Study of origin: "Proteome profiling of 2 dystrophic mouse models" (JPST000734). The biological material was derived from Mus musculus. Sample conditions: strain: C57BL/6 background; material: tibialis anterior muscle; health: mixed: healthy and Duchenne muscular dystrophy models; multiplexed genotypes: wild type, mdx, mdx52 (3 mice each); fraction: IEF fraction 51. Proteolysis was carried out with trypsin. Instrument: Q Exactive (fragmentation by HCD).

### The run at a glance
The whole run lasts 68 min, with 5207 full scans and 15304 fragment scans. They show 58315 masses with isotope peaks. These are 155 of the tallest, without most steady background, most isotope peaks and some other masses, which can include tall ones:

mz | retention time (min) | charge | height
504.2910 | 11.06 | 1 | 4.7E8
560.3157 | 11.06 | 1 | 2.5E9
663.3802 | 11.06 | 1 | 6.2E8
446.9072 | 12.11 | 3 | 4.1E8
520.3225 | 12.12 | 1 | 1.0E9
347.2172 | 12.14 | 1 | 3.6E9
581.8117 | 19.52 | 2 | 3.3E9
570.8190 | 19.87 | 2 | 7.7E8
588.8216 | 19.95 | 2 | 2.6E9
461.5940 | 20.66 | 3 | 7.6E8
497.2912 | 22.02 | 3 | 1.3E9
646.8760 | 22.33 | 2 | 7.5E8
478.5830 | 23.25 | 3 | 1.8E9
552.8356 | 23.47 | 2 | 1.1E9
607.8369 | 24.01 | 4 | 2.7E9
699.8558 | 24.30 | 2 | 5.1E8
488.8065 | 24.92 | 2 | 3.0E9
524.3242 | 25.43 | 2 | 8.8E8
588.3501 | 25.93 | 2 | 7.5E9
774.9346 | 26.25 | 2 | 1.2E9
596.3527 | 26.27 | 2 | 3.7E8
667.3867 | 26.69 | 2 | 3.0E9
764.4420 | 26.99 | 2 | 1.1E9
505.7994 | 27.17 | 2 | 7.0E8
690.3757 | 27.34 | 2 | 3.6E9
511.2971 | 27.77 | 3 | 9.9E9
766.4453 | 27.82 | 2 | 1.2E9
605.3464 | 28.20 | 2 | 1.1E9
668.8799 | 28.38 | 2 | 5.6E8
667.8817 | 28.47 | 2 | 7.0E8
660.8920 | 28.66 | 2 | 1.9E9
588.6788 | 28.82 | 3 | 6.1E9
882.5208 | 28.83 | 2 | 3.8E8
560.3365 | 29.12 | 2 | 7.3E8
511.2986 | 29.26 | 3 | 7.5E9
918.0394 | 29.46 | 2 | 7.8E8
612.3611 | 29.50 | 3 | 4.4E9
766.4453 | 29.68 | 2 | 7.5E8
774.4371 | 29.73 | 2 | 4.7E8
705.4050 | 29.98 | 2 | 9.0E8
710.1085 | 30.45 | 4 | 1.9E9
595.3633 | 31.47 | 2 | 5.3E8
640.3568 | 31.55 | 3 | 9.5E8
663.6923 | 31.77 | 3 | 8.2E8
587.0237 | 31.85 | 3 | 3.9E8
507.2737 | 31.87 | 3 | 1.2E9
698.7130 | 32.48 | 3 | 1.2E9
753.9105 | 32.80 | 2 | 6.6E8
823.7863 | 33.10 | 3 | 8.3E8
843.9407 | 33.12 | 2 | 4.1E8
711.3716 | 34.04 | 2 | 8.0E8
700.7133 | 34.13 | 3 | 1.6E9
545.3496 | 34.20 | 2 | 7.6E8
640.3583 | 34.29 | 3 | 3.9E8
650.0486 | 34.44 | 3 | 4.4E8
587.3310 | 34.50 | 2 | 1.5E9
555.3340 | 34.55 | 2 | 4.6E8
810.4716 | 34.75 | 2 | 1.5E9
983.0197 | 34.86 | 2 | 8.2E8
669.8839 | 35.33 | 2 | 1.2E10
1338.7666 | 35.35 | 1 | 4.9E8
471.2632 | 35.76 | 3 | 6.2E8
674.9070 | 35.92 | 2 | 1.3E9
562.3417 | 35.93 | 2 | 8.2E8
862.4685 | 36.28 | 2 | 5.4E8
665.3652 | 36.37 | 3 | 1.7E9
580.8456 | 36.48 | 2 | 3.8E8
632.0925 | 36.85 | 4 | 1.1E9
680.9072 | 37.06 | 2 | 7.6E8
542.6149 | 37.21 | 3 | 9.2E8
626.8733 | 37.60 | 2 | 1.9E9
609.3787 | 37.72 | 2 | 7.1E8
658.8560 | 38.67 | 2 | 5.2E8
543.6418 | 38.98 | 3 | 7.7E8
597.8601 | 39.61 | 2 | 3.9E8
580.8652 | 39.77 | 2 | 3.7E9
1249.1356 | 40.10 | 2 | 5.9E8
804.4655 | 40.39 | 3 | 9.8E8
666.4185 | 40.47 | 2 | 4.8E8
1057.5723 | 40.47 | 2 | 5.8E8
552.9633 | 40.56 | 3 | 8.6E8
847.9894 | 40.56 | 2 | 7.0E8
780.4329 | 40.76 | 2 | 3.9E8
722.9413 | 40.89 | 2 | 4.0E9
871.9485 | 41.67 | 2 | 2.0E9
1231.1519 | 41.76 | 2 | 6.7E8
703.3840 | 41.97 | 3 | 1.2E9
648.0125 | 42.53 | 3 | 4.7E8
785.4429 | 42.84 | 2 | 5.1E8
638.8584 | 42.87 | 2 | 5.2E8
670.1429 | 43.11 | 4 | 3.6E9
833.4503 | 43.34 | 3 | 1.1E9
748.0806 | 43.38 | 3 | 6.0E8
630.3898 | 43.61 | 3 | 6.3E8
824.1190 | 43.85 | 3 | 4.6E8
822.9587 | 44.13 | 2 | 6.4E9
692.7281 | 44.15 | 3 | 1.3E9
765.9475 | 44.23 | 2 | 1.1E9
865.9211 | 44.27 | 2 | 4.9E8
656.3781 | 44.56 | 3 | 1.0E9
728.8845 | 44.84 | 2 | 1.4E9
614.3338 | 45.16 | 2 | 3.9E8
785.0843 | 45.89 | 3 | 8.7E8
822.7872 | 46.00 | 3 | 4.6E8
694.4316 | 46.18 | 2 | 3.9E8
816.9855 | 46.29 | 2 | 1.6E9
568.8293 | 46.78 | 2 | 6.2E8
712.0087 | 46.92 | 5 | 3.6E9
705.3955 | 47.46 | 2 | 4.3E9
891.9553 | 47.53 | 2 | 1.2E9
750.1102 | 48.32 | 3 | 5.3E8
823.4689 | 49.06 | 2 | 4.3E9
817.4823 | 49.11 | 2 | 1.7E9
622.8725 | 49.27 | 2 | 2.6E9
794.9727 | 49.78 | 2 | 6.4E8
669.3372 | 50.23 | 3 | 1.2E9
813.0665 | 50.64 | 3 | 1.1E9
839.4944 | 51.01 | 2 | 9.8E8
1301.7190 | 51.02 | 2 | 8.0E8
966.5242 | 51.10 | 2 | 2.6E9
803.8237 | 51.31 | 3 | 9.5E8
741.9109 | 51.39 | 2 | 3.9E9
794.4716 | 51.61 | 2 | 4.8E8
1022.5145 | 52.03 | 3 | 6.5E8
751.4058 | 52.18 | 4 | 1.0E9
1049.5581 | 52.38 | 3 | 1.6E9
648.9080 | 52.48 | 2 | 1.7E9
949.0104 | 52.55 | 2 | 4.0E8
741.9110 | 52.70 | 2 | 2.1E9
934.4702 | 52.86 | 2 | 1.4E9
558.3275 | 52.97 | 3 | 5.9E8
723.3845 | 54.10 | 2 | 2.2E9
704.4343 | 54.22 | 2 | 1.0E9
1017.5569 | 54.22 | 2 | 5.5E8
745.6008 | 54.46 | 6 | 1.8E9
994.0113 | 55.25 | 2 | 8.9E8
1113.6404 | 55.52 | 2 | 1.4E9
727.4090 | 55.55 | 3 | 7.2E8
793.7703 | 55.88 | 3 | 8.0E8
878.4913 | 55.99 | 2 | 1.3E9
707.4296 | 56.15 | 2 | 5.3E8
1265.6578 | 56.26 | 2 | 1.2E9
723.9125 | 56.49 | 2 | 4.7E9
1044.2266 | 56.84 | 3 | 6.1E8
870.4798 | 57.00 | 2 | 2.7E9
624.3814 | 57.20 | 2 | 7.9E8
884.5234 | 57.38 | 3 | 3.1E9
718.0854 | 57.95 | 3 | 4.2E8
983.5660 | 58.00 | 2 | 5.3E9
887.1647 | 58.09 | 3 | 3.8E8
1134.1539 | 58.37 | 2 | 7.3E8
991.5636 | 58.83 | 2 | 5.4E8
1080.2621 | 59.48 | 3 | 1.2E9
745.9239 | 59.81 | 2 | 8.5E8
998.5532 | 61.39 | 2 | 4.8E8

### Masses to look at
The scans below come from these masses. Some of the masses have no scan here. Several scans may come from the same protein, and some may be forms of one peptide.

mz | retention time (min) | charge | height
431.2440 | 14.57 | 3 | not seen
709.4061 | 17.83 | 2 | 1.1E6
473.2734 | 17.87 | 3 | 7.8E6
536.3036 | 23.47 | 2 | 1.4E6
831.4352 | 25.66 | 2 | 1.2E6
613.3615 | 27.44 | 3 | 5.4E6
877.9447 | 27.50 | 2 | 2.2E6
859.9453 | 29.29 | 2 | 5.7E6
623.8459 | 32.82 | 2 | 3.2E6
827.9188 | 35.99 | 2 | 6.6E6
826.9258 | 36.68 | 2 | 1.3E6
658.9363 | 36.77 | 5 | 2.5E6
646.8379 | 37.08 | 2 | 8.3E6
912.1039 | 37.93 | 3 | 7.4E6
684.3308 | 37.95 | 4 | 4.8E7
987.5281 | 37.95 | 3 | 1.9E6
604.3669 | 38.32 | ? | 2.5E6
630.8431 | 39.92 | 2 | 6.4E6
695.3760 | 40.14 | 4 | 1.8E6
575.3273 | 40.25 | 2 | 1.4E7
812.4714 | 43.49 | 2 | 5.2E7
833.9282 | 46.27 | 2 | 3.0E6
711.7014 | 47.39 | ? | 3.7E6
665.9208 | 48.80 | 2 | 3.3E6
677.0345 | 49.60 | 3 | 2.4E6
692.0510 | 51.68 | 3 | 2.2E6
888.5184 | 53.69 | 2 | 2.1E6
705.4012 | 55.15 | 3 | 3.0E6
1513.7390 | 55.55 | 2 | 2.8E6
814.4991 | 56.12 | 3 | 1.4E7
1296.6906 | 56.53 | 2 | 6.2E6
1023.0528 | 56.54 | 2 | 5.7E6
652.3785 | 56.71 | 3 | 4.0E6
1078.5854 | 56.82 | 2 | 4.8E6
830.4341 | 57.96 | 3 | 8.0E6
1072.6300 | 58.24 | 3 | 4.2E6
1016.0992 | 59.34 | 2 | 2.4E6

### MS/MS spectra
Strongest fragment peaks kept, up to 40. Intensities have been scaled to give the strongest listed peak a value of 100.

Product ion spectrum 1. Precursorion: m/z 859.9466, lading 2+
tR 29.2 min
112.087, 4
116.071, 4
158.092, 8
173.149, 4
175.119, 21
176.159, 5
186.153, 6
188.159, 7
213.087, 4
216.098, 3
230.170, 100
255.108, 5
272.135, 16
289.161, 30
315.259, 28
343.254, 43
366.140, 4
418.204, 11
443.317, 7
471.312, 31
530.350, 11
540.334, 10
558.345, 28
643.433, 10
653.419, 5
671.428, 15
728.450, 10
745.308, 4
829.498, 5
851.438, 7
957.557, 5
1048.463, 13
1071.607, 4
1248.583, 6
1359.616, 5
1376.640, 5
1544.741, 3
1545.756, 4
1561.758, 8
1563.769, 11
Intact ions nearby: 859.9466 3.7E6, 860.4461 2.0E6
Call: [TMT6plex]-LSQIGVEN[Deamidated]TEENR (speculative); alternatively [TMT6plex]-LQSIGVEN[Deamidated]TEENR (speculative)
The order of two neighbouring residues is in doubt.
Protein: Fructose-bisphosphate aldolase C (Aldoc, P05063), if the peptide is right
What each peak is (best match): immonium R-NH3 (112.087), y1-NH3 (158.092), y1 (175.119), int SQ (216.098), intact tag (230.170), y2-NH3 (272.135), y2 (289.161), a1 (315.259), b1 (343.254), y3 (418.204), a3 (530.350), b3-H2O (540.334), b3 (558.345), a4 (643.433), b4-H2O (653.419), b4 (671.428), b5 (728.450), y6-H2O (745.308), y9 (1048.463), y12 (1376.640)

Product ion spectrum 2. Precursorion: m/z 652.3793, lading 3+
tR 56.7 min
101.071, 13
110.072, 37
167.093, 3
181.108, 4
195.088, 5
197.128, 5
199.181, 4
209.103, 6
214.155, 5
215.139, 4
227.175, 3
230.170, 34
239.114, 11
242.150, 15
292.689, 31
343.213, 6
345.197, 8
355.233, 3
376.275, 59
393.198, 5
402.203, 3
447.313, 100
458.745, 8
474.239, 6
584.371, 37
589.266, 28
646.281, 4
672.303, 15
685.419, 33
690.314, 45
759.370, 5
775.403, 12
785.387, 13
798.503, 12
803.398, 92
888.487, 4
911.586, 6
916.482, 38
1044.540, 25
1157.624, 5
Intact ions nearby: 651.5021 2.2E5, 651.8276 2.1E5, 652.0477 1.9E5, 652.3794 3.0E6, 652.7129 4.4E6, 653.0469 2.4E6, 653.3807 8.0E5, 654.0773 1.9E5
Call: [TMT6plex]-DEDTLIQLLTHAK[TMT6plex] (firm)
Protein: Peptidyl-tRNA hydrolase 2, mitochondrial (Ptrh2, Q8R2Y8)
What each peak is: immonium Q (101.071), immonium H (110.072), int HA-CO (181.108), int TL-H2O (197.128), int LI-CO (199.181), int HA (209.103), int IQ-CO (214.155), int TL (215.139), int LI (227.175), intact tag (230.170), int TH (239.114), int IQ (242.150), y3++ (292.689), y4++ (343.213), b1 (345.197), int LIQ (355.233), y1 (376.275), y2 (447.313), b2 (474.239), y3 (584.371), b3 (589.266), b4-H2O (672.303), y4 (685.419), b4 (690.314), a5 (775.403), b5-H2O (785.387), y5 (798.503), b5 (803.398), a6 (888.487), y6 (911.586), b6 (916.482), b7 (1044.540), b8 (1157.624)

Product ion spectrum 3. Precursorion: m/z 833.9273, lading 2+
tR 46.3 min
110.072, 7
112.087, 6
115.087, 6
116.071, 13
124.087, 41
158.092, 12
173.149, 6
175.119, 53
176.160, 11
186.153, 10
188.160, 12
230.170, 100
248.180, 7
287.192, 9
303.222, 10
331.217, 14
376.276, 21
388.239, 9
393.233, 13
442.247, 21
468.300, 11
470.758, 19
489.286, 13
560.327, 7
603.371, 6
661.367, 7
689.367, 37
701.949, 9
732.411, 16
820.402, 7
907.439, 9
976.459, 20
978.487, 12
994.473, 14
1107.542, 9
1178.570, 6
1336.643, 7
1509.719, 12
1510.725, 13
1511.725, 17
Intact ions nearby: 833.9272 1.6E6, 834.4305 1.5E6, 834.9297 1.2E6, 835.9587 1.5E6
Call: [TMT6plex]-TGTAEMSSILEE[Methyl]R (tentative); alternatively [TMT6plex]-TGTAEMSSILE[Methyl]ER (tentative)
Same sequence; the site is what is uncertain.
Protein: ATP synthase F(1) complex subunit alpha, mitochondrial (Atp5f1a, Q03265)
What each peak is (best match): immonium R-NH3 (112.087), y1-NH3 (158.092), y1 (175.119), intact tag (230.170), a1 (303.222), b1 (331.217), b2 (388.239), b3 (489.286), b4 (560.327), b5 (689.367), b6 (820.402), b7 (907.439), b8-H2O (976.459), y8 (978.487), b8 (994.473), y10 (1178.570), y12 (1336.643)

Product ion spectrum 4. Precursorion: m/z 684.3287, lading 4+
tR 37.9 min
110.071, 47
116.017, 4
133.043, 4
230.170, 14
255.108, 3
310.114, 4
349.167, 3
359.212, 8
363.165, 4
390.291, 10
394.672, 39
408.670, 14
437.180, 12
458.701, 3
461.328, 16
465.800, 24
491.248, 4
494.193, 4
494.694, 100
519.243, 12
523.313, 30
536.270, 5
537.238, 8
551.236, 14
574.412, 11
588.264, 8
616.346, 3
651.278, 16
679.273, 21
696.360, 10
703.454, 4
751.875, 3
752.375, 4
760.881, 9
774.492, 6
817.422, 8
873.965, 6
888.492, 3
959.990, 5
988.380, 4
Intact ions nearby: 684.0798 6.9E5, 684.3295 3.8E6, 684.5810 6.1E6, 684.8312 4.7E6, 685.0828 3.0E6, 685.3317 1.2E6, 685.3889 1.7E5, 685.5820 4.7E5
Call: no peptide assigned

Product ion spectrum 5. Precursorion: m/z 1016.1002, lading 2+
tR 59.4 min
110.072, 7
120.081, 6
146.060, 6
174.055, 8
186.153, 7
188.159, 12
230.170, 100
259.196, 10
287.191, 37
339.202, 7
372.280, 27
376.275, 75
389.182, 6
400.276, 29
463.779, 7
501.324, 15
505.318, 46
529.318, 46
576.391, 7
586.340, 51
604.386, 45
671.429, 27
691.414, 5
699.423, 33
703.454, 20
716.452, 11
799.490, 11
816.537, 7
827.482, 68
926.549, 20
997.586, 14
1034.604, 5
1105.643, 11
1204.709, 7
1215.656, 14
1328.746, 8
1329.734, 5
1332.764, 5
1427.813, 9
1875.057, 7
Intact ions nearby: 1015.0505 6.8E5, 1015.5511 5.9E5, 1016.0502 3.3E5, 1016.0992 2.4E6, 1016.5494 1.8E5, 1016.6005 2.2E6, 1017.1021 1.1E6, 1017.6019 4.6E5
Call: [TMT6plex]-GLEGLQVAW[Dioxidation]LVVEK[TMT6plex] (good)
Protein: Mitogen-activated protein kinase kinase kinase 20 (Map3k20, Q9ESL4)
What each peak is: intact tag (230.170), a1 (259.196), b1 (287.191), a2 (372.280), y1 (376.275), int VAW[Dioxidation] (389.182), b2 (400.276), a3 (501.324), y2 (505.318), b3 (529.318), b4 (586.340), y3 (604.386), a5 (671.429), b5 (699.423), y4 (703.454), a6 (799.490), y5 (816.537), b6 (827.482), b7 (926.549), b8 (997.586), y6 (1034.604), y7 (1105.643), y8 (1204.709), b9 (1215.656), b10 (1328.746), y9 (1332.764), b11 (1427.813)

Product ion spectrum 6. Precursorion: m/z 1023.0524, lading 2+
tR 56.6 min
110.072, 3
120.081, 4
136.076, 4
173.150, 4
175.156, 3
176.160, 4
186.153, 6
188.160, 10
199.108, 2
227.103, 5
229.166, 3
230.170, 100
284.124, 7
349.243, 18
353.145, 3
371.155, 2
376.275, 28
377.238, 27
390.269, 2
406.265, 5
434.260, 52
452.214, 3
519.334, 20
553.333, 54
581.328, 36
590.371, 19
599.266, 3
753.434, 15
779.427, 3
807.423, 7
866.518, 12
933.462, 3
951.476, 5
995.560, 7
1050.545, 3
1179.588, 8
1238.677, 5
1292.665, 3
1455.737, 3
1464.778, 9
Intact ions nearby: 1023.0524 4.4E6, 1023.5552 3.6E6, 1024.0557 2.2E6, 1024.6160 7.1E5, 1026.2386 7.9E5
Call: [TMT6plex]-FGFPEGSVELYAE[Methyl]K[TMT6plex] (good)
Protein: Small ribosomal subunit protein uS3 (Rps3, P62908)
What each peak is: immonium F (120.081), immonium Y (136.076), int PE-CO (199.108), int PE (227.103), intact tag (230.170), int PEG (284.124), a1 (349.243), int PEGS (371.155), y1 (376.275), b1 (377.238), a2 (406.265), b2 (434.260), y2 (519.334), a3 (553.333), b3 (581.328), y3 (590.371), int PEGSVE (599.266), y4 (753.434), a5 (779.427), b5 (807.423), y5 (866.518), b7-H2O (933.462), b7 (951.476), y6 (995.560), b8 (1050.545), b9 (1179.588), y9 (1238.677), b10 (1292.665), b11 (1455.737), y11 (1464.778)

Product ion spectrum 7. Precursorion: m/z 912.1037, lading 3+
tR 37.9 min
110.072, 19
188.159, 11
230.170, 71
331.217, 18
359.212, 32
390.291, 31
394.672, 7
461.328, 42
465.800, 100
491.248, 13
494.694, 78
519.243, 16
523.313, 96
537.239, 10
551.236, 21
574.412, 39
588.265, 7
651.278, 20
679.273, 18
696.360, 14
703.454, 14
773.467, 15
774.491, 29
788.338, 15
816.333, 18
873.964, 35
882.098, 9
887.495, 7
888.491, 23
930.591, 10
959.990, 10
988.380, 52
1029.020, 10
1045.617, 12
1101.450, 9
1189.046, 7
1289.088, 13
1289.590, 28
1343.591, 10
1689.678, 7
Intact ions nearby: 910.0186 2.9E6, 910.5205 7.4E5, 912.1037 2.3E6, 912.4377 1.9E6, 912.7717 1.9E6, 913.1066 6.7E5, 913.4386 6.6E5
Call: not identified

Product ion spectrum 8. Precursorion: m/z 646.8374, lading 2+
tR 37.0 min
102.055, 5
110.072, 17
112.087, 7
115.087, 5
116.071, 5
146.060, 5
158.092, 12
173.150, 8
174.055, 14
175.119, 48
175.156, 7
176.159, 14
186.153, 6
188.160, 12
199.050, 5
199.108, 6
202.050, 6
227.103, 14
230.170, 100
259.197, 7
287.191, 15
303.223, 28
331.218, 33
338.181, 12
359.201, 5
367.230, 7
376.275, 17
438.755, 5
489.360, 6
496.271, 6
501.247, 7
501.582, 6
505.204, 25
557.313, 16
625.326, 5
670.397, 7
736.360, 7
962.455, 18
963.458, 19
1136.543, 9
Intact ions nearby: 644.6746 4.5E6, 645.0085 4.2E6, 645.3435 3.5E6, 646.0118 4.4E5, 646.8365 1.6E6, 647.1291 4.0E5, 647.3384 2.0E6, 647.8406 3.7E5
Call: [TMT6plex]-TPELTW[Dioxidation]ER (good)
Protein: Putative adenosylhomocysteinase 3 (Ahcyl2, Q68FL4) (or a close relative)
What each peak is: immonium E (102.055), immonium R-NH3 (112.087), y1-NH3 (158.092), y1 (175.119), intact tag (230.170), a1 (303.223), b1 (331.218), y3-NH3 (505.204), b3 (557.313), b4 (670.397), y5 (736.360), y7 (962.455), y7 iso1 (963.458)

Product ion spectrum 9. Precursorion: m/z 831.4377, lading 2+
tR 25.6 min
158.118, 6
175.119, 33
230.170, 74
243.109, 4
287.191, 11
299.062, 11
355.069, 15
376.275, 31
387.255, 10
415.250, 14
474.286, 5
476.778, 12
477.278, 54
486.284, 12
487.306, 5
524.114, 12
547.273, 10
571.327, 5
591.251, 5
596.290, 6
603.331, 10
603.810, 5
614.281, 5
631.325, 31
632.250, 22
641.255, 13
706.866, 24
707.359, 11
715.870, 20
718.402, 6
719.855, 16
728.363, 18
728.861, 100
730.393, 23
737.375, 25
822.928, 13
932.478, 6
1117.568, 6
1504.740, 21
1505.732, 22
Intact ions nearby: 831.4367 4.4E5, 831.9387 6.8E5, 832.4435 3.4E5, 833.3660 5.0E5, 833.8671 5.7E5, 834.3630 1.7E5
Call: [TMT6plex]-GQSEVSTAQLQER (firm)
Protein: Growth arrest-specific protein 6 (Gas6, Q61592)
What each peak is: y1 (175.119), intact tag (230.170), b1 (287.191), a2 (387.255), b2 (415.250), a3 (474.286), a4 (603.331), b4 (631.325), b5 (730.393), precursor-NH3++ (822.928), y8 (932.478), b9 (1117.568)

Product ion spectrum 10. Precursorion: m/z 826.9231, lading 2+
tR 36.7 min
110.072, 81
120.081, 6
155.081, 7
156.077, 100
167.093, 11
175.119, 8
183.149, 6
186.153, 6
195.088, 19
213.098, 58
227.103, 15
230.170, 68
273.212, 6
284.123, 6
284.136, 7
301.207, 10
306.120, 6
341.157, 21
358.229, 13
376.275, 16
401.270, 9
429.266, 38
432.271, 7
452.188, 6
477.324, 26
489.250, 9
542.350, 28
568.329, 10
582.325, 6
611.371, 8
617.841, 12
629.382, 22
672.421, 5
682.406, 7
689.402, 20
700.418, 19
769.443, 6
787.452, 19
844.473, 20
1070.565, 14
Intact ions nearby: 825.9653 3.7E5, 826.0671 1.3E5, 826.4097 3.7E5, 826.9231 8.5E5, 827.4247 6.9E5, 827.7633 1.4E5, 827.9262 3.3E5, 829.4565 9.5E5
Call: [TMT6plex]-AGAISASGPELEGAGH (firm)
Protein: AHNAK nucleoprotein (Ahnak, E9Q616)
What each peak is: immonium H (110.072), int GP (155.081), y1 (156.077), y2-H2O (195.088), y2 (213.098), int PE (227.103), intact tag (230.170), a1 (273.212), int GPE (284.123), y3 (284.136), b1 (301.207), y4 (341.157), b2 (358.229), a3 (401.270), b3 (429.266), y5-H2O (452.188), b4 (542.350), b5-H2O (611.371), b5 (629.382), a6 (672.421), b6-H2O (682.406), b6 (700.418), b7-H2O (769.443), b7 (787.452), b8 (844.473), b10 (1070.565)

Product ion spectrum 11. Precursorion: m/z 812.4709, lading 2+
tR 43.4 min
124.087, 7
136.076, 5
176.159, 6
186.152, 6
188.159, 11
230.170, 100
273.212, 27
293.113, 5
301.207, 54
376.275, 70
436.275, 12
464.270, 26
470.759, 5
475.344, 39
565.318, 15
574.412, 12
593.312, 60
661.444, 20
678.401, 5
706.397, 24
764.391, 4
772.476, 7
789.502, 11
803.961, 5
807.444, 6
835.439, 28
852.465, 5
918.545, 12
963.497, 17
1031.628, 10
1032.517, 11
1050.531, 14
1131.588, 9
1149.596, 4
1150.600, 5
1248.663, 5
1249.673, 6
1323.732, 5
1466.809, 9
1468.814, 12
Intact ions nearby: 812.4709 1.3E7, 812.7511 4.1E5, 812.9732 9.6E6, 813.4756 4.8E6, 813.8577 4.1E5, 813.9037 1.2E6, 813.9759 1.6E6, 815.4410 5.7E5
Call: [TMT6plex]-AYELEQSVVK[TMT6plex] (firm)
Protein: Phosphorylase b kinase regulatory subunit alpha, skeletal muscle isoform (Phka1, P18826)
What each peak is: immonium Y (136.076), intact tag (230.170), a1 (273.212), int YE (293.113), b1 (301.207), y1 (376.275), a2 (436.275), b2 (464.270), y2 (475.344), a3 (565.318), y3 (574.412), b3 (593.312), y4 (661.444), a4 (678.401), b4 (706.397), y5-NH3 (772.476), y5 (789.502), precursor-NH3++ (803.961), a5 (807.444), b5 (835.439), y6 (918.545), b6 (963.497), y7 (1031.628), b7-H2O (1032.517), b7 (1050.531), b8-H2O (1131.588), b8 (1149.596), b8 iso1 (1150.600), b9 (1248.663), b9 iso1 (1249.673), y9 (1323.732)

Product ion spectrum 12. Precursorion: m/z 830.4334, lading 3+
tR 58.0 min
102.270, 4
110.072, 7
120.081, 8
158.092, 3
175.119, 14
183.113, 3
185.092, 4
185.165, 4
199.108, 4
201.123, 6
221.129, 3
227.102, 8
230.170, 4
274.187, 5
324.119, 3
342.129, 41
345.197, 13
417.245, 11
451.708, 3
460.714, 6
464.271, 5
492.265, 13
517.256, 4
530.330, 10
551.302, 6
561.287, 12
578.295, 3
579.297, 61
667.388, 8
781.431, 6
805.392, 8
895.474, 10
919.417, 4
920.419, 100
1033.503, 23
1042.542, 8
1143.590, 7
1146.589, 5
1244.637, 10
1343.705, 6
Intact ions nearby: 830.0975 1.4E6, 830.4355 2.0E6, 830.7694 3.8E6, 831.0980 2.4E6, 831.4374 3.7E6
Call: [TMT6plex]-DFSPEDIIVTTFNNHIE[Methyl]VR (good)
Protein: Heat shock protein beta-7 (Hspb7, P35385)
What each peak is: immonium H (110.072), immonium F (120.081), y1-NH3 (158.092), y1 (175.119), int VT-H2O (183.113), int SP (185.092), int PE-CO (199.108), int VT (201.123), int PE (227.102), intact tag (230.170), y2 (274.187), int PED-H2O (324.119), int PED (342.129), b1 (345.197), y3 (417.245), a2 (464.271), b2 (492.265), y4 (530.330), a3 (551.302), b3-H2O (561.287), b3 (579.297), y5 (667.388), y6 (781.431), b5 (805.392), y7 (895.474), b6 (920.419), b7 (1033.503), y8 (1042.542), y9 (1143.590), b8 (1146.589), y10 (1244.637), y11 (1343.705)

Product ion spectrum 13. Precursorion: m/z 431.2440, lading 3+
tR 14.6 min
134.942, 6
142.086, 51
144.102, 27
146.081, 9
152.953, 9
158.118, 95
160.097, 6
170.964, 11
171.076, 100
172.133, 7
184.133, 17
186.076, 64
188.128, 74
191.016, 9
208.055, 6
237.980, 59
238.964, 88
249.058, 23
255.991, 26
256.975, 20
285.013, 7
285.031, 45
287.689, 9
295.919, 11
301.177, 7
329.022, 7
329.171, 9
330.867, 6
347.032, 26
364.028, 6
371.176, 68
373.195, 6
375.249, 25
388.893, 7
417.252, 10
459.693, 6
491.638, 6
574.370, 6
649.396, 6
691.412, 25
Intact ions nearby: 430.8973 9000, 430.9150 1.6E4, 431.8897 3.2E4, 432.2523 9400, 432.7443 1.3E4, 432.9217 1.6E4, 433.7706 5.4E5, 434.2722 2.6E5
Call: no peptide assigned

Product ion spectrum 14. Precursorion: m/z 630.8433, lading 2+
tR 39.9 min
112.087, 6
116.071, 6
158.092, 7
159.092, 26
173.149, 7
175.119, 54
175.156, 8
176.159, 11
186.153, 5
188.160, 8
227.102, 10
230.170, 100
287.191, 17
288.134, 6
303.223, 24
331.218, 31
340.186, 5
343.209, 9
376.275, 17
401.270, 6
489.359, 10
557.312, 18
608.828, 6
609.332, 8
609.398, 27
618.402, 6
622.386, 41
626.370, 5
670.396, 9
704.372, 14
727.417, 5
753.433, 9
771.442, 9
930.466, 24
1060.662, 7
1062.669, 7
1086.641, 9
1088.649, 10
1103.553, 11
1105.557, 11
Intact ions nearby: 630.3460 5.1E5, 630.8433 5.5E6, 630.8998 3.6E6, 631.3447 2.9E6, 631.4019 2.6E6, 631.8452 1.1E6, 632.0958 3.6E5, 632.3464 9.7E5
Compared with scan 8, this peptide measures about 31.99 Da lighter. Shared peaks include scan 8's b1, b3, b4 and y1. Moved by the same mass: scan 8's y5 to 704.372, y7 to 930.466.
Call: [TMT6plex]-TPELTWER (firm)
Protein: Putative adenosylhomocysteinase 3 (Ahcyl2, Q68FL4) (or a close relative)
What each peak is: immonium R-NH3 (112.087), y1-NH3 (158.092), immonium W (159.092), y1 (175.119), intact tag (230.170), a1 (303.223), b1 (331.218), int PEL (340.186), b3 (557.312), b4 (670.396), y5 (704.372), b5-H2O (753.433), b5 (771.442), y7 (930.466)

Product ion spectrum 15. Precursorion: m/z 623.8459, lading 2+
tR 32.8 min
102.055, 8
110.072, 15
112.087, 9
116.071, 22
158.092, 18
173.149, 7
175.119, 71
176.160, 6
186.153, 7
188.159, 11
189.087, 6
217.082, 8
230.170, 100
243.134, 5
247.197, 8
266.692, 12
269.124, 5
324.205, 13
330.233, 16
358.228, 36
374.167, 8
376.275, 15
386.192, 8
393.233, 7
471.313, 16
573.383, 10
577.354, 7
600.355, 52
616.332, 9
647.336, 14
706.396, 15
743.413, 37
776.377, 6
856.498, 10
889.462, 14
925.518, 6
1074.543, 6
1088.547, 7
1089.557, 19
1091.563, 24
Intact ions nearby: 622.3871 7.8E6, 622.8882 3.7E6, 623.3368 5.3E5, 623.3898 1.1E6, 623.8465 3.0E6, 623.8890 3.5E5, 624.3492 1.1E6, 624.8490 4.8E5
Call: [TMT6plex]-QITE[Methyl]EVER (speculative); alternatively [TMT6plex]-QITEE[Methyl]VER (speculative); alternatively [TMT6plex]-QITEEVE[Methyl]R (speculative)
Same sequence; the site is what is uncertain.
Protein: Mitofusin-2 (Mfn2, Q80U63), if the peptide is right
What each peak is (best match): immonium E (102.055), immonium R-NH3 (112.087), y1-NH3 (158.092), y1 (175.119), intact tag (230.170), a1 (330.233), b1 (358.228), b2 (471.313), y6 (776.377), y7 (889.462), b6-H2O (925.518)

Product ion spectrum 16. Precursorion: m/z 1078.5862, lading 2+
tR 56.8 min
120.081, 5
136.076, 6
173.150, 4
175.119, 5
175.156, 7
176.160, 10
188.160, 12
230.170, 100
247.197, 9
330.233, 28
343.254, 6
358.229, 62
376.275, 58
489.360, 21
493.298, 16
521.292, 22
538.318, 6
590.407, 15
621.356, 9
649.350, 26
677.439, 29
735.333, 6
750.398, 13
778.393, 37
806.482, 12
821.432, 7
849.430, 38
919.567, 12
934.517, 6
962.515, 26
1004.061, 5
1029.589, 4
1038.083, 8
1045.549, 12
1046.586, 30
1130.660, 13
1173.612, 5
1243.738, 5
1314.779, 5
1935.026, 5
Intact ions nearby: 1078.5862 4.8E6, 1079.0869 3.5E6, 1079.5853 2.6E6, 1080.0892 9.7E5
Call: [TMT6plex]-QYQEALM[Oxidation]QLESTLK[TMT6plex] (firm)
Protein: Cytochrome P450 20A1 (Cyp20a1, Q8BKE6)
What each peak is: immonium Y (136.076), intact tag (230.170), a1 (330.233), b1 (358.229), y1 (376.275), y2 (489.360), a2 (493.298), b2 (521.292), y3 (590.407), a3 (621.356), b3 (649.350), y4 (677.439), a4 (750.398), b4 (778.393), y5 (806.482), a5 (821.432), b5 (849.430), y6 (919.567), a6 (934.517), b6 (962.515), b7-CH4SO (1045.549), precursor-CH4SO++ (1046.586), y8-CH4SO (1130.660), b8-CH4SO (1173.612), y9-CH4SO (1243.738), y10-CH4SO (1314.779)

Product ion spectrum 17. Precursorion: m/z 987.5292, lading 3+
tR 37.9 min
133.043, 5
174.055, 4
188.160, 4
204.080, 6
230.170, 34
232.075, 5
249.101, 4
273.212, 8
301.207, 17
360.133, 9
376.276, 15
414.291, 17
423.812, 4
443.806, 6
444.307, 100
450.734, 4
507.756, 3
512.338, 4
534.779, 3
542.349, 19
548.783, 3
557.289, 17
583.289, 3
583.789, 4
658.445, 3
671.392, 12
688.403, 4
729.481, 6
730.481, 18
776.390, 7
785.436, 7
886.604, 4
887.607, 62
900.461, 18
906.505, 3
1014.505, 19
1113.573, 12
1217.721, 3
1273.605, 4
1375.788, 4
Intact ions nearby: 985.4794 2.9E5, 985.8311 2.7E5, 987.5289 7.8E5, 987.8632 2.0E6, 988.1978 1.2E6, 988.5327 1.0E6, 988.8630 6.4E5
Call: [TMT6plex]-ALQENDNVC[Carbamidomethyl]AQLSAGGTDPGK[TMT6plex]K[TMT6plex] (firm)
Protein: CCR4-NOT transcription complex subunit 10 (Cnot10, Q8BH15)
What each peak is: immonium C(cam) (133.043), int C[Carbamidomethyl]A-CO (204.080), intact tag (230.170), int C[Carbamidomethyl]A (232.075), a1 (273.212), b1 (301.207), int C[Carbamidomethyl]AQ (360.133), y1 (376.276), b2 (414.291), y4++ (444.307), int PGK[TMT6plex] (512.338), b3 (542.349), b4 (671.392), y10++ (688.403), b5 (785.436), y4 (887.607), b6 (900.461), b7 (1014.505), b8 (1113.573), y8 (1217.721), b9 (1273.605), y10 (1375.788)

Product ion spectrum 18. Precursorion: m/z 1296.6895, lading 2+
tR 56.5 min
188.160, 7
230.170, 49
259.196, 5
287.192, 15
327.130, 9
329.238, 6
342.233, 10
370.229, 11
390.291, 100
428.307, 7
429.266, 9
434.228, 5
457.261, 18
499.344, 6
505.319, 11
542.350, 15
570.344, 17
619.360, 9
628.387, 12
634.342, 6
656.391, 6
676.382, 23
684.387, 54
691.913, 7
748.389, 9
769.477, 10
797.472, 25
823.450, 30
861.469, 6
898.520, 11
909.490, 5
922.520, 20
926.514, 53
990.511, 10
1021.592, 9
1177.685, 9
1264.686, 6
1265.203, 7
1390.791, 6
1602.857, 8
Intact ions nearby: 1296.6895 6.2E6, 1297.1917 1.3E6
Call: no reliable match

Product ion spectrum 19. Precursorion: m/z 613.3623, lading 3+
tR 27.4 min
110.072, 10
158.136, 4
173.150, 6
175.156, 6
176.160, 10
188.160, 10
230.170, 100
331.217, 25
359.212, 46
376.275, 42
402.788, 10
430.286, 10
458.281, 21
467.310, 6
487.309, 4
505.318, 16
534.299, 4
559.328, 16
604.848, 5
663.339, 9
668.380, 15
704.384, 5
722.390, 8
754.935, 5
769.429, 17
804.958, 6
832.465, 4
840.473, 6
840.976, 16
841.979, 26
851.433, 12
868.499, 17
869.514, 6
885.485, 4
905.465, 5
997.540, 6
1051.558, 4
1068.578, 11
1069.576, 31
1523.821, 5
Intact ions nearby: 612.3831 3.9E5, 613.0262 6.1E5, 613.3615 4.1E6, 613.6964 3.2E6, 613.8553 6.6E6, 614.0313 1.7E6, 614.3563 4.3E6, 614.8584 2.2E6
Call: none found

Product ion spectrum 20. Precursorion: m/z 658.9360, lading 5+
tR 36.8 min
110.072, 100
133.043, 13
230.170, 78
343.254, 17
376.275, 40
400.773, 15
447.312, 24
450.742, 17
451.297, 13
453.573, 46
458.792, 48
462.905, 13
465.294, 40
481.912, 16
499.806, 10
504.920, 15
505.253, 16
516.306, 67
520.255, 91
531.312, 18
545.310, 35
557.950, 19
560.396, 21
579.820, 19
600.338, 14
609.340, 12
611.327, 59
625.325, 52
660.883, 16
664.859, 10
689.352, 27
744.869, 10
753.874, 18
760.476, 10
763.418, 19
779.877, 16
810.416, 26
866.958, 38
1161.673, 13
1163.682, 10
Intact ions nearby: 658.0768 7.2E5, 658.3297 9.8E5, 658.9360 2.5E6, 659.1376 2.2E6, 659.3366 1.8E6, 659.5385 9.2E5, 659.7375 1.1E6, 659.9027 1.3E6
Call: [TMT6plex]-VNK[TMT6plex]EC[Carbamidomethyl]C[Carbamidomethyl]HGDLLEC[Carbamidomethyl]ADDRAELAK[TMT6plex] (firm)
Protein: Albumin (Alb, P07724)
What each peak is: immonium H (110.072), immonium C(cam) (133.043), intact tag (230.170), y1 (376.275), b3++ (400.773), y2 (447.312), y6++ (458.792), b7+++ (462.905), b4++ (465.294), b8+++ (481.912), y7++ (516.306), b9+++ (520.255), b5++ (545.310), b10+++ (557.950), y3 (560.396), y9-H2O++ (600.338), y9++ (609.340), b6++ (625.325), y10++ (689.352), y11-H2O++ (744.869), y11++ (753.874), y5 (760.476), b9++ (779.877), y12++ (810.416), y13++ (866.958)

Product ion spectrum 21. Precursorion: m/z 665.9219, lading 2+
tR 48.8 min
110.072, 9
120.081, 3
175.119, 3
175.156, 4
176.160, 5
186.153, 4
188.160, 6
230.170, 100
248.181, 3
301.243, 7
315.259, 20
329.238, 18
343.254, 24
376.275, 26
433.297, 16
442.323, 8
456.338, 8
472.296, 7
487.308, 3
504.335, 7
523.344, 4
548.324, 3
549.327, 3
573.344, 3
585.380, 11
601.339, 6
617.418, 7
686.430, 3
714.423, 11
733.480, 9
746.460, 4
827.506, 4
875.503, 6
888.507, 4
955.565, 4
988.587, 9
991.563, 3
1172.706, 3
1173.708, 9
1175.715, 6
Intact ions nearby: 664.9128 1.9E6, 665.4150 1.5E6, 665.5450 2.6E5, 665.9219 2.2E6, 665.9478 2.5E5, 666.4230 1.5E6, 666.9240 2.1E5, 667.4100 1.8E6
Call: [TMT6plex]-ILEELQK[TMT6plex] (tentative); alternatively [TMT6plex]-LLEELQK[TMT6plex] (tentative); alternatively [TMT6plex]-IIEEIQK[TMT6plex] (speculative); alternatively [TMT6plex]-LIEEIQK[TMT6plex] (speculative)
Mass alone cannot separate the I and L versions.
Protein: Ankyrin repeat domain-containing protein 17 (Ankrd17, Q99NH0) (or a close relative)
What each peak is (best match): intact tag (230.170), a1 (315.259), b1 (343.254), y1 (376.275), b2 (456.338), y2-NH3 (487.308), y2 (504.335), b3 (585.380), y3 (617.418), a4 (686.430), b4 (714.423), y4 (746.460), b5 (827.506), y5 (875.503), b6 (955.565), y6 (988.587)

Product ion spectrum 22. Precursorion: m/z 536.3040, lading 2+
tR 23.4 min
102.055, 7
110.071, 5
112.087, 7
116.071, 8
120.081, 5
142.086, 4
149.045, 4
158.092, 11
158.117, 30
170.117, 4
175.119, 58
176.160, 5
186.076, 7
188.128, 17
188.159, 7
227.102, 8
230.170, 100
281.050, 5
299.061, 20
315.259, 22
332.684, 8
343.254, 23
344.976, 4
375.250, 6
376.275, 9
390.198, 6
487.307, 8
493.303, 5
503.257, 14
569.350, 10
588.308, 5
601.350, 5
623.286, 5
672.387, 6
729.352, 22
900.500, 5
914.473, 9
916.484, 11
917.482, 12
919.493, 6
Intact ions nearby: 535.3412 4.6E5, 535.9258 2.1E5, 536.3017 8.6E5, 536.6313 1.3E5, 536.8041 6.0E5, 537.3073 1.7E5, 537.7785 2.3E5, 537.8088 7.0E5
Call: [TMT6plex]-IPEAQER (fair)
Protein: Hemicentin-2 (Hmcn2, A2AJ76), if the peptide is right
What each peak is: immonium E (102.055), immonium R-NH3 (112.087), y1-NH3 (158.092), y1 (175.119), intact tag (230.170), a1 (315.259), b1 (343.254), y4 (503.257), b3 (569.350), y6 (729.352)

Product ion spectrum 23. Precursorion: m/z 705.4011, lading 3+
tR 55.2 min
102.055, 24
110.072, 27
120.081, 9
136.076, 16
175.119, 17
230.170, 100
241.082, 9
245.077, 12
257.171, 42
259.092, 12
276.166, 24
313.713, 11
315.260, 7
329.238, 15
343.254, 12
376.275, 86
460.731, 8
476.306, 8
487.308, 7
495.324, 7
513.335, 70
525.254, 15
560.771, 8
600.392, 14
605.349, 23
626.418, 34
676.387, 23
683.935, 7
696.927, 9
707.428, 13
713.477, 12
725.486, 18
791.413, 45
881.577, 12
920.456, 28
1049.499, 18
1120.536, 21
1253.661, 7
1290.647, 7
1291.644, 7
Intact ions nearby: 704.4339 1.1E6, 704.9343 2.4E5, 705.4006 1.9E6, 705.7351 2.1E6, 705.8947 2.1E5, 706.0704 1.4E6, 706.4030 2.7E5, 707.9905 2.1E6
Call: [TMT6plex]-VFEAN[Deamidated]EEALGVVLHK[TMT6plex] (firm)
Protein: Mitochondrial import inner membrane translocase subunit TIM44 (Timm44, O35857)
What each peak is: immonium E (102.055), immonium H (110.072), immonium F (120.081), intact tag (230.170), int EE-H2O (241.082), int N[Deamidated]E (245.077), y2++ (257.171), int EE (259.092), y3++ (313.713), b1 (329.238), y1 (376.275), b2 (476.306), y2-H2O (495.324), y2 (513.335), b3 (605.349), y3 (626.418), b4 (676.387), y4 (725.486), b5 (791.413), y6 (881.577), b6 (920.456), b7 (1049.499), b8 (1120.536), b10 (1290.647), b10 iso1 (1291.644)

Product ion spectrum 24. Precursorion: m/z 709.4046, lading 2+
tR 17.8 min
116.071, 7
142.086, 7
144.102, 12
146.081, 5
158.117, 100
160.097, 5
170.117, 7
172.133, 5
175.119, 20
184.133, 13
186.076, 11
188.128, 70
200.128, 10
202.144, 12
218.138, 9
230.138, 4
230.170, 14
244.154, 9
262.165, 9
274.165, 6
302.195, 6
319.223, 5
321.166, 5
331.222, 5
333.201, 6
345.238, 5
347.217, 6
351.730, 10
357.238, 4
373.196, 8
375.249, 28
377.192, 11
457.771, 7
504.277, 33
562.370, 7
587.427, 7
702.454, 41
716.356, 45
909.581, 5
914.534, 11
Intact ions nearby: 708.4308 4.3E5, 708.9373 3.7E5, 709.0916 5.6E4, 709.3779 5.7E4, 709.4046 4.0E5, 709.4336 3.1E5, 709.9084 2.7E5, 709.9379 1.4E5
Call: [TMT6plex]-K[TMT6plex]DPDVTER (good)
Protein: Supervillin (Svil, Q8K4L3)
What each peak is: y1 (175.119), intact tag (230.170), b4++ (457.771), y4 (504.277), b1 (587.427), b2 (702.454), y6 (716.356), b4 (914.534)

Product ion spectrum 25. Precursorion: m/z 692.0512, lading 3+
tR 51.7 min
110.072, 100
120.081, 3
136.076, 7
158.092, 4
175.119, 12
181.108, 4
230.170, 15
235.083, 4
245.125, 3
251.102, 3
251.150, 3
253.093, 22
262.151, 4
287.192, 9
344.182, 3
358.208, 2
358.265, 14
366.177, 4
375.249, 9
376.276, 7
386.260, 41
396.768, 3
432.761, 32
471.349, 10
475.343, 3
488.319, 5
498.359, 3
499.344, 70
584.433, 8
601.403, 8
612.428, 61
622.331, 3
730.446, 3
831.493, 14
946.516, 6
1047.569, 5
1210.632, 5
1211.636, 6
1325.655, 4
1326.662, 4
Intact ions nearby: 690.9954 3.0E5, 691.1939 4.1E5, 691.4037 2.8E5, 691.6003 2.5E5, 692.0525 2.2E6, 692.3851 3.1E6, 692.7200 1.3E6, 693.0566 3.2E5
Call: [TMT6plex]-GVILHDYTDTELLLSR (firm)
Protein: [F-actin]-monooxygenase MICAL3 (Mical3, Q8CJ19)
What each peak is: immonium H (110.072), immonium Y (136.076), y1-NH3 (158.092), y1 (175.119), intact tag (230.170), y2-NH3 (245.125), int LH (251.150), int HD (253.093), y2 (262.151), b1 (287.192), int TEL (344.182), y3-NH3 (358.208), a2 (358.265), int LHD (366.177), b5++ (375.249), b2 (386.260), b6++ (432.761), a3 (471.349), y4 (488.319), b3 (499.344), a4 (584.433), y5 (601.403), b4 (612.428), b9++ (622.331), y6 (730.446), y7 (831.493), y8 (946.516), y9 (1047.569), y10 (1210.632), y10 iso1 (1211.636), y11 (1325.655), y11 iso1 (1326.662)

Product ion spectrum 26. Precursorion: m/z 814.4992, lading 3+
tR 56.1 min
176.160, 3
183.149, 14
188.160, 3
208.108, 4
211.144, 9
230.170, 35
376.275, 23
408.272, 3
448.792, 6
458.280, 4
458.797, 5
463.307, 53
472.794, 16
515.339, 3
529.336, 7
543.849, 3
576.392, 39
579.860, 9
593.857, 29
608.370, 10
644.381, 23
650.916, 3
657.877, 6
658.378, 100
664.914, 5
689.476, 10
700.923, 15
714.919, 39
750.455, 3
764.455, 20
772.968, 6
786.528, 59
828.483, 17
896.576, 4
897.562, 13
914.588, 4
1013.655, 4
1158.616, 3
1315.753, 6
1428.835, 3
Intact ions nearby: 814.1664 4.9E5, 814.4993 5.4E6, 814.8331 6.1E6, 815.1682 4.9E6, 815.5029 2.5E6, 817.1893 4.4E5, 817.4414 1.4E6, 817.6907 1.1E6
Call: [TMT6plex]-K[Succinyl]K[TMT6plex]ELEEIVQPIISK[TMT6plex] (good)
Protein: Endoplasmic reticulum chaperone BiP (Hspa5, P20029)
What each peak is: int PI-CO (183.149), int PI (211.144), intact tag (230.170), y1 (376.275), b2++ (408.272), y6-H2O++ (448.792), b1 (458.280), y2 (463.307), b3++ (472.794), b4++ (529.336), y3 (576.392), b5++ (593.857), b6++ (658.378), y4 (689.476), b7++ (714.919), b8++ (764.455), y5 (786.528), b9++ (828.483), y6-H2O (896.576), y6-NH3 (897.562), y6 (914.588), y7 (1013.655), b6 (1315.753), b7 (1428.835)

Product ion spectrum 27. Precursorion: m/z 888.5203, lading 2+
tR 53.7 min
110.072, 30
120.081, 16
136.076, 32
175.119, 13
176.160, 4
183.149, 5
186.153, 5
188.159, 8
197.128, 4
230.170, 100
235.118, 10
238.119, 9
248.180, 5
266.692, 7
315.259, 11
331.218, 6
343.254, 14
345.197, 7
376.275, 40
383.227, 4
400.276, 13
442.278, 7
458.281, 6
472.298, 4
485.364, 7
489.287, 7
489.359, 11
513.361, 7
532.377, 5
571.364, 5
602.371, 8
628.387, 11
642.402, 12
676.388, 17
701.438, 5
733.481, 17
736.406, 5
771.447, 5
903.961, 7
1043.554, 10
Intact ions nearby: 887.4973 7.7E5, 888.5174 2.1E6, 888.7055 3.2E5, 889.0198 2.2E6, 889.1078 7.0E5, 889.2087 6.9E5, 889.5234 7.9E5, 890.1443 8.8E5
Call: [TMT6plex]-LGLEEGTNPFIK[TMT6plex] (firm)
Protein: Non-receptor tyrosine-protein kinase TYK2 (Tyk2, Q9R117)
What each peak is: immonium F (120.081), intact tag (230.170), a1 (315.259), b1 (343.254), y1 (376.275), b2 (400.276), a3 (485.364), y2 (489.359), b3 (513.361), b4 (642.402), y4 (733.481), b5 (771.447), b8 (1043.554)

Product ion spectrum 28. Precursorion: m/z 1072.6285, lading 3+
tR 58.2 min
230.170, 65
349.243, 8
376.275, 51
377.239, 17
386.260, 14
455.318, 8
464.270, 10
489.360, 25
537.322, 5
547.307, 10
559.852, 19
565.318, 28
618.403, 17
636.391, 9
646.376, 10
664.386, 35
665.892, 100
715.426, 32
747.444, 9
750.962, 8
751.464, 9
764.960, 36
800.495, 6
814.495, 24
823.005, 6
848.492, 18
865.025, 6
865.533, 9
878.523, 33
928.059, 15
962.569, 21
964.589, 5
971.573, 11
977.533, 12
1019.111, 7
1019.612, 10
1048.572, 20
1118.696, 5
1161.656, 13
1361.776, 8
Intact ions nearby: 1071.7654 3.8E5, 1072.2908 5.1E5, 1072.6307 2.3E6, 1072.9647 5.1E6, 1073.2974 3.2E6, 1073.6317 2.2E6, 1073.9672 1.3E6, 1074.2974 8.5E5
Call: [TMT6plex]-FSTVPK[TMT6plex]PDVVVQVSILAETEEIK[TMT6plex] (firm)
Protein: Phosphorylase b kinase regulatory subunit alpha, skeletal muscle isoform (Phka1, P18826)
What each peak is: intact tag (230.170), a1 (349.243), y1 (376.275), b1 (377.239), int PK[TMT6plex] (455.318), b2 (464.270), y2 (489.360), a3 (537.322), b3-H2O (547.307), b6++ (559.852), b3 (565.318), y3 (618.403), a4 (636.391), b4-H2O (646.376), b4 (664.386), b8++ (665.892), b9++ (715.426), y4 (747.444), b10++ (764.960), b11++ (814.495), y5 (848.492), int PK[TMT6plex]PDVV (865.533), b12++ (878.523), b13++ (928.059), b14-H2O++ (962.569), b14++ (971.573), y6 (977.533), b15-H2O++ (1019.111), b15-H2O++ iso1 (1019.612), y7 (1048.572), b6 (1118.696), y8 (1161.656), y10 (1361.776)

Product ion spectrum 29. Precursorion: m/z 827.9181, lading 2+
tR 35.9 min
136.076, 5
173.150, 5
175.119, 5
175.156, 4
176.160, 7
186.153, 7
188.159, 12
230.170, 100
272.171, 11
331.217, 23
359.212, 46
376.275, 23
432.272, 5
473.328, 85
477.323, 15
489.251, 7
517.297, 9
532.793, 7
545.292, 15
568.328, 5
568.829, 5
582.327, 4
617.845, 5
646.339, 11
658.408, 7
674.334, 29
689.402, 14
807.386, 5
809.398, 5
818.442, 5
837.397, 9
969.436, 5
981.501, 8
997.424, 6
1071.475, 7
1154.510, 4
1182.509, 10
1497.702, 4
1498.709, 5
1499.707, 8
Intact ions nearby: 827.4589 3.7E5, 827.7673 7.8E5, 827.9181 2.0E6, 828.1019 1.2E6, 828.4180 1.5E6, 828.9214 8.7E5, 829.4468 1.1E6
Call: [TMT6plex]-EWEYC[Carbamidomethyl]GQPK[TMT6plex] (firm)
Protein: Peptidyl-tRNA hydrolase 2, mitochondrial (Ptrh2, Q8R2Y8)
What each peak is: immonium Y (136.076), intact tag (230.170), a1 (331.217), b1 (359.212), y1 (376.275), y2 (473.328), a2 (517.297), b2 (545.292), a3 (646.339), y4 (658.408), b3 (674.334), a4 (809.398), y5 (818.442), b4 (837.397), a5 (969.436), y6 (981.501), b5 (997.424), a7 (1154.510), b7 (1182.509)

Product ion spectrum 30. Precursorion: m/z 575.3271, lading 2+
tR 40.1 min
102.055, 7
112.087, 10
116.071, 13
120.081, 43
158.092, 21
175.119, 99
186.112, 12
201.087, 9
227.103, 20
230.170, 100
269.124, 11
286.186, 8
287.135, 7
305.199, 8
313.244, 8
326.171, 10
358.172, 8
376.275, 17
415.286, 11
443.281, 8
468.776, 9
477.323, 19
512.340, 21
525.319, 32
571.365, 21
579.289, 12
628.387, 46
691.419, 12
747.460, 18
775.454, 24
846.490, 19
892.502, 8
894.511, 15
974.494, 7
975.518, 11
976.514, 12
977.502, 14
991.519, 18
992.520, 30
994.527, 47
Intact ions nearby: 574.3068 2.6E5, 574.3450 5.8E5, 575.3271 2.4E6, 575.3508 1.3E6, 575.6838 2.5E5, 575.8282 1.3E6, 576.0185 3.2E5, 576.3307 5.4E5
Call: [TMT6plex]-LK[Succinyl]GFAER (good)
Protein: Adenylosuccinate synthetase isozyme 1 (Adss1, P28650) (or a close relative)
What each peak is: immonium E (102.055), immonium R-NH3 (112.087), immonium F (120.081), y1-NH3 (158.092), y1 (175.119), intact tag (230.170), y2-NH3 (287.135), y3-NH3 (358.172), b2 (571.365), y5 (579.289), b3 (628.387), a4 (747.460), b4 (775.454), b5 (846.490)

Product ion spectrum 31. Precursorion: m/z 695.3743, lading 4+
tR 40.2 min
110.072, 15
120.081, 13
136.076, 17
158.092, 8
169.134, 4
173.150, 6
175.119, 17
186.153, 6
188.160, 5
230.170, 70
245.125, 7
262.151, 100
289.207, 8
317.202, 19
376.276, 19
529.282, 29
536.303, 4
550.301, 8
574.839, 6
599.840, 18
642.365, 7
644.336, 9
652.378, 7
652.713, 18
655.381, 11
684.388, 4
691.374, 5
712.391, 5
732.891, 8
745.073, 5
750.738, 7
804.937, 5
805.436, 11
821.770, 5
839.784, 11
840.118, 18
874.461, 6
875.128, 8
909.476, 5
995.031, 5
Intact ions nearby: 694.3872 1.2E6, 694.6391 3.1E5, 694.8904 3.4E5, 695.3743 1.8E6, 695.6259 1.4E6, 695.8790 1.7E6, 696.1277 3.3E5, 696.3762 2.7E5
Call: [TMT6plex]-SPDLYFK[TMT6plex]PSDRIEQPVAN[Deamidated]SR (good)
Protein: Isoform 3 of Titin (Ttn, A2ASS6-3)
What each peak is: immonium F (120.081), immonium Y (136.076), y1-NH3 (158.092), y1 (175.119), intact tag (230.170), y2-NH3 (245.125), y2 (262.151), a1 (289.207), b1 (317.202), b3 (529.282), b4 (642.365), y6 (644.336), b7++ (655.381), b14+++ (712.391), y17+++ (750.738), b10++ (804.937), b5 (805.436), b18+++ (839.784), b18+++ iso1 (840.118)

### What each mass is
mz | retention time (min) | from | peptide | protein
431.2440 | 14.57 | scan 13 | not assigned | -
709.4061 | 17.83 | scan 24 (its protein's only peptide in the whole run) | [TMT6plex]-K[TMT6plex]DPDVTER | Svil (rests on one peptide)
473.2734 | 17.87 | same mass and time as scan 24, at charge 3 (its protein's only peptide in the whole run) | [TMT6plex]-K[TMT6plex]DPDVTER | Svil (rests on one peptide)
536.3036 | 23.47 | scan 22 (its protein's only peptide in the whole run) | [TMT6plex]-IPEAQER (uncertain) | Hmcn2, if the peptide is right (rests on one peptide)
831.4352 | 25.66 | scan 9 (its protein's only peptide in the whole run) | [TMT6plex]-GQSEVSTAQLQER | Gas6 (rests on one peptide)
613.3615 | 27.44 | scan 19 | not assigned | -
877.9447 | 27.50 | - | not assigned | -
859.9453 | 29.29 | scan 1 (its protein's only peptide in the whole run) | [TMT6plex]-LSQIGVEN[Deamidated]TEENR (only a guess) | Aldoc, if the peptide is right (rests on one peptide)
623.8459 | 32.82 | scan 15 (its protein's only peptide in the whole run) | [TMT6plex]-QITE[Methyl]EVER (only a guess) | Mfn2, if the peptide is right (rests on one peptide)
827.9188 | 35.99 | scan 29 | [TMT6plex]-EWEYC[Carbamidomethyl]GQPK[TMT6plex] | Ptrh2
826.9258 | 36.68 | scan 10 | [TMT6plex]-AGAISASGPELEGAGH | Ahnak
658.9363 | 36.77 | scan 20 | [TMT6plex]-VNK[TMT6plex]EC[Carbamidomethyl]C[Carbamidomethyl]HGDLLEC[Carbamidomethyl]ADDRAELAK[TMT6plex] | Alb
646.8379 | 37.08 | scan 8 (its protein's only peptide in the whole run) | [TMT6plex]-TPELTW[Dioxidation]ER | Ahcyl2 (or a close relative) (rests on one peptide)
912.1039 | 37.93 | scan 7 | not assigned | -
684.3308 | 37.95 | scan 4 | not assigned | -
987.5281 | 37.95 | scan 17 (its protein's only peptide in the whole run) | [TMT6plex]-ALQENDNVC[Carbamidomethyl]AQLSAGGTDPGK[TMT6plex]K[TMT6plex] | Cnot10 (rests on one peptide)
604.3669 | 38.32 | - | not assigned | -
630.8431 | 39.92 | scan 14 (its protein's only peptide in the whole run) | [TMT6plex]-TPELTWER | Ahcyl2 (or a close relative) (rests on one peptide)
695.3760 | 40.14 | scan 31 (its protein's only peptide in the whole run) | [TMT6plex]-SPDLYFK[TMT6plex]PSDRIEQPVAN[Deamidated]SR | Ttn (rests on one peptide)
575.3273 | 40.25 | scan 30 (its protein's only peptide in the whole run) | [TMT6plex]-LK[Succinyl]GFAER | Adss1 (or a close relative) (rests on one peptide)
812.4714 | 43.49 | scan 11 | [TMT6plex]-AYELEQSVVK[TMT6plex] | Phka1
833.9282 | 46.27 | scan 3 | [TMT6plex]-TGTAEMSSILEE[Methyl]R (site uncertain) | Atp5f1a
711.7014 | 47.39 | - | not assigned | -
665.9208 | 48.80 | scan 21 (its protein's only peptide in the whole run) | [TMT6plex]-ILEELQK[TMT6plex] (I or L uncertain) | Ankrd17 (or a close relative) (rests on one peptide)
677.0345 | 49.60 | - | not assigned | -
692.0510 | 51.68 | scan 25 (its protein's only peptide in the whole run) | [TMT6plex]-GVILHDYTDTELLLSR | Mical3 (rests on one peptide)
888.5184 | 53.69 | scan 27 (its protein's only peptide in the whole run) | [TMT6plex]-LGLEEGTNPFIK[TMT6plex] | Tyk2 (rests on one peptide)
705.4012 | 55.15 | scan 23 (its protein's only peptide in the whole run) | [TMT6plex]-VFEAN[Deamidated]EEALGVVLHK[TMT6plex] | Timm44 (rests on one peptide)
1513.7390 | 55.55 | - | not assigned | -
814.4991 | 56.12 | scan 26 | [TMT6plex]-K[Succinyl]K[TMT6plex]ELEEIVQPIISK[TMT6plex] | Hspa5
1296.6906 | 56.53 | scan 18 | not assigned | -
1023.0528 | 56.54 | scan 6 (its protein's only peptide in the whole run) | [TMT6plex]-FGFPEGSVELYAE[Methyl]K[TMT6plex] | Rps3 (rests on one peptide)
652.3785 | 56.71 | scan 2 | [TMT6plex]-DEDTLIQLLTHAK[TMT6plex] | Ptrh2
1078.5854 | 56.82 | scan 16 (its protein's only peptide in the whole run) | [TMT6plex]-QYQEALM[Oxidation]QLESTLK[TMT6plex] | Cyp20a1 (rests on one peptide)
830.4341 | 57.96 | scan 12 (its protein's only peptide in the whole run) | [TMT6plex]-DFSPEDIIVTTFNNHIE[Methyl]VR | Hspb7 (rests on one peptide)
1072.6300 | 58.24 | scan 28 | [TMT6plex]-FSTVPK[TMT6plex]PDVVVQVSILAETEEIK[TMT6plex] | Phka1
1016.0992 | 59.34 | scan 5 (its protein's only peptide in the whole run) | [TMT6plex]-GLEGLQVAW[Dioxidation]LVVEK[TMT6plex] | Map3k20 (rests on one peptide)

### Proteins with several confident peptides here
- Scans 2 and 29: 2 peptides of Peptidyl-tRNA hydrolase 2, mitochondrial (Ptrh2, Q8R2Y8). These scans cover residues 109-117 and 124-136 of its 181 residues.
- Scans 11 and 28: 2 peptides of Phosphorylase b kinase regulatory subunit alpha, skeletal muscle isoform (Phka1, P18826). These scans cover residues 74-83 and 430-452 of its 1241 residues.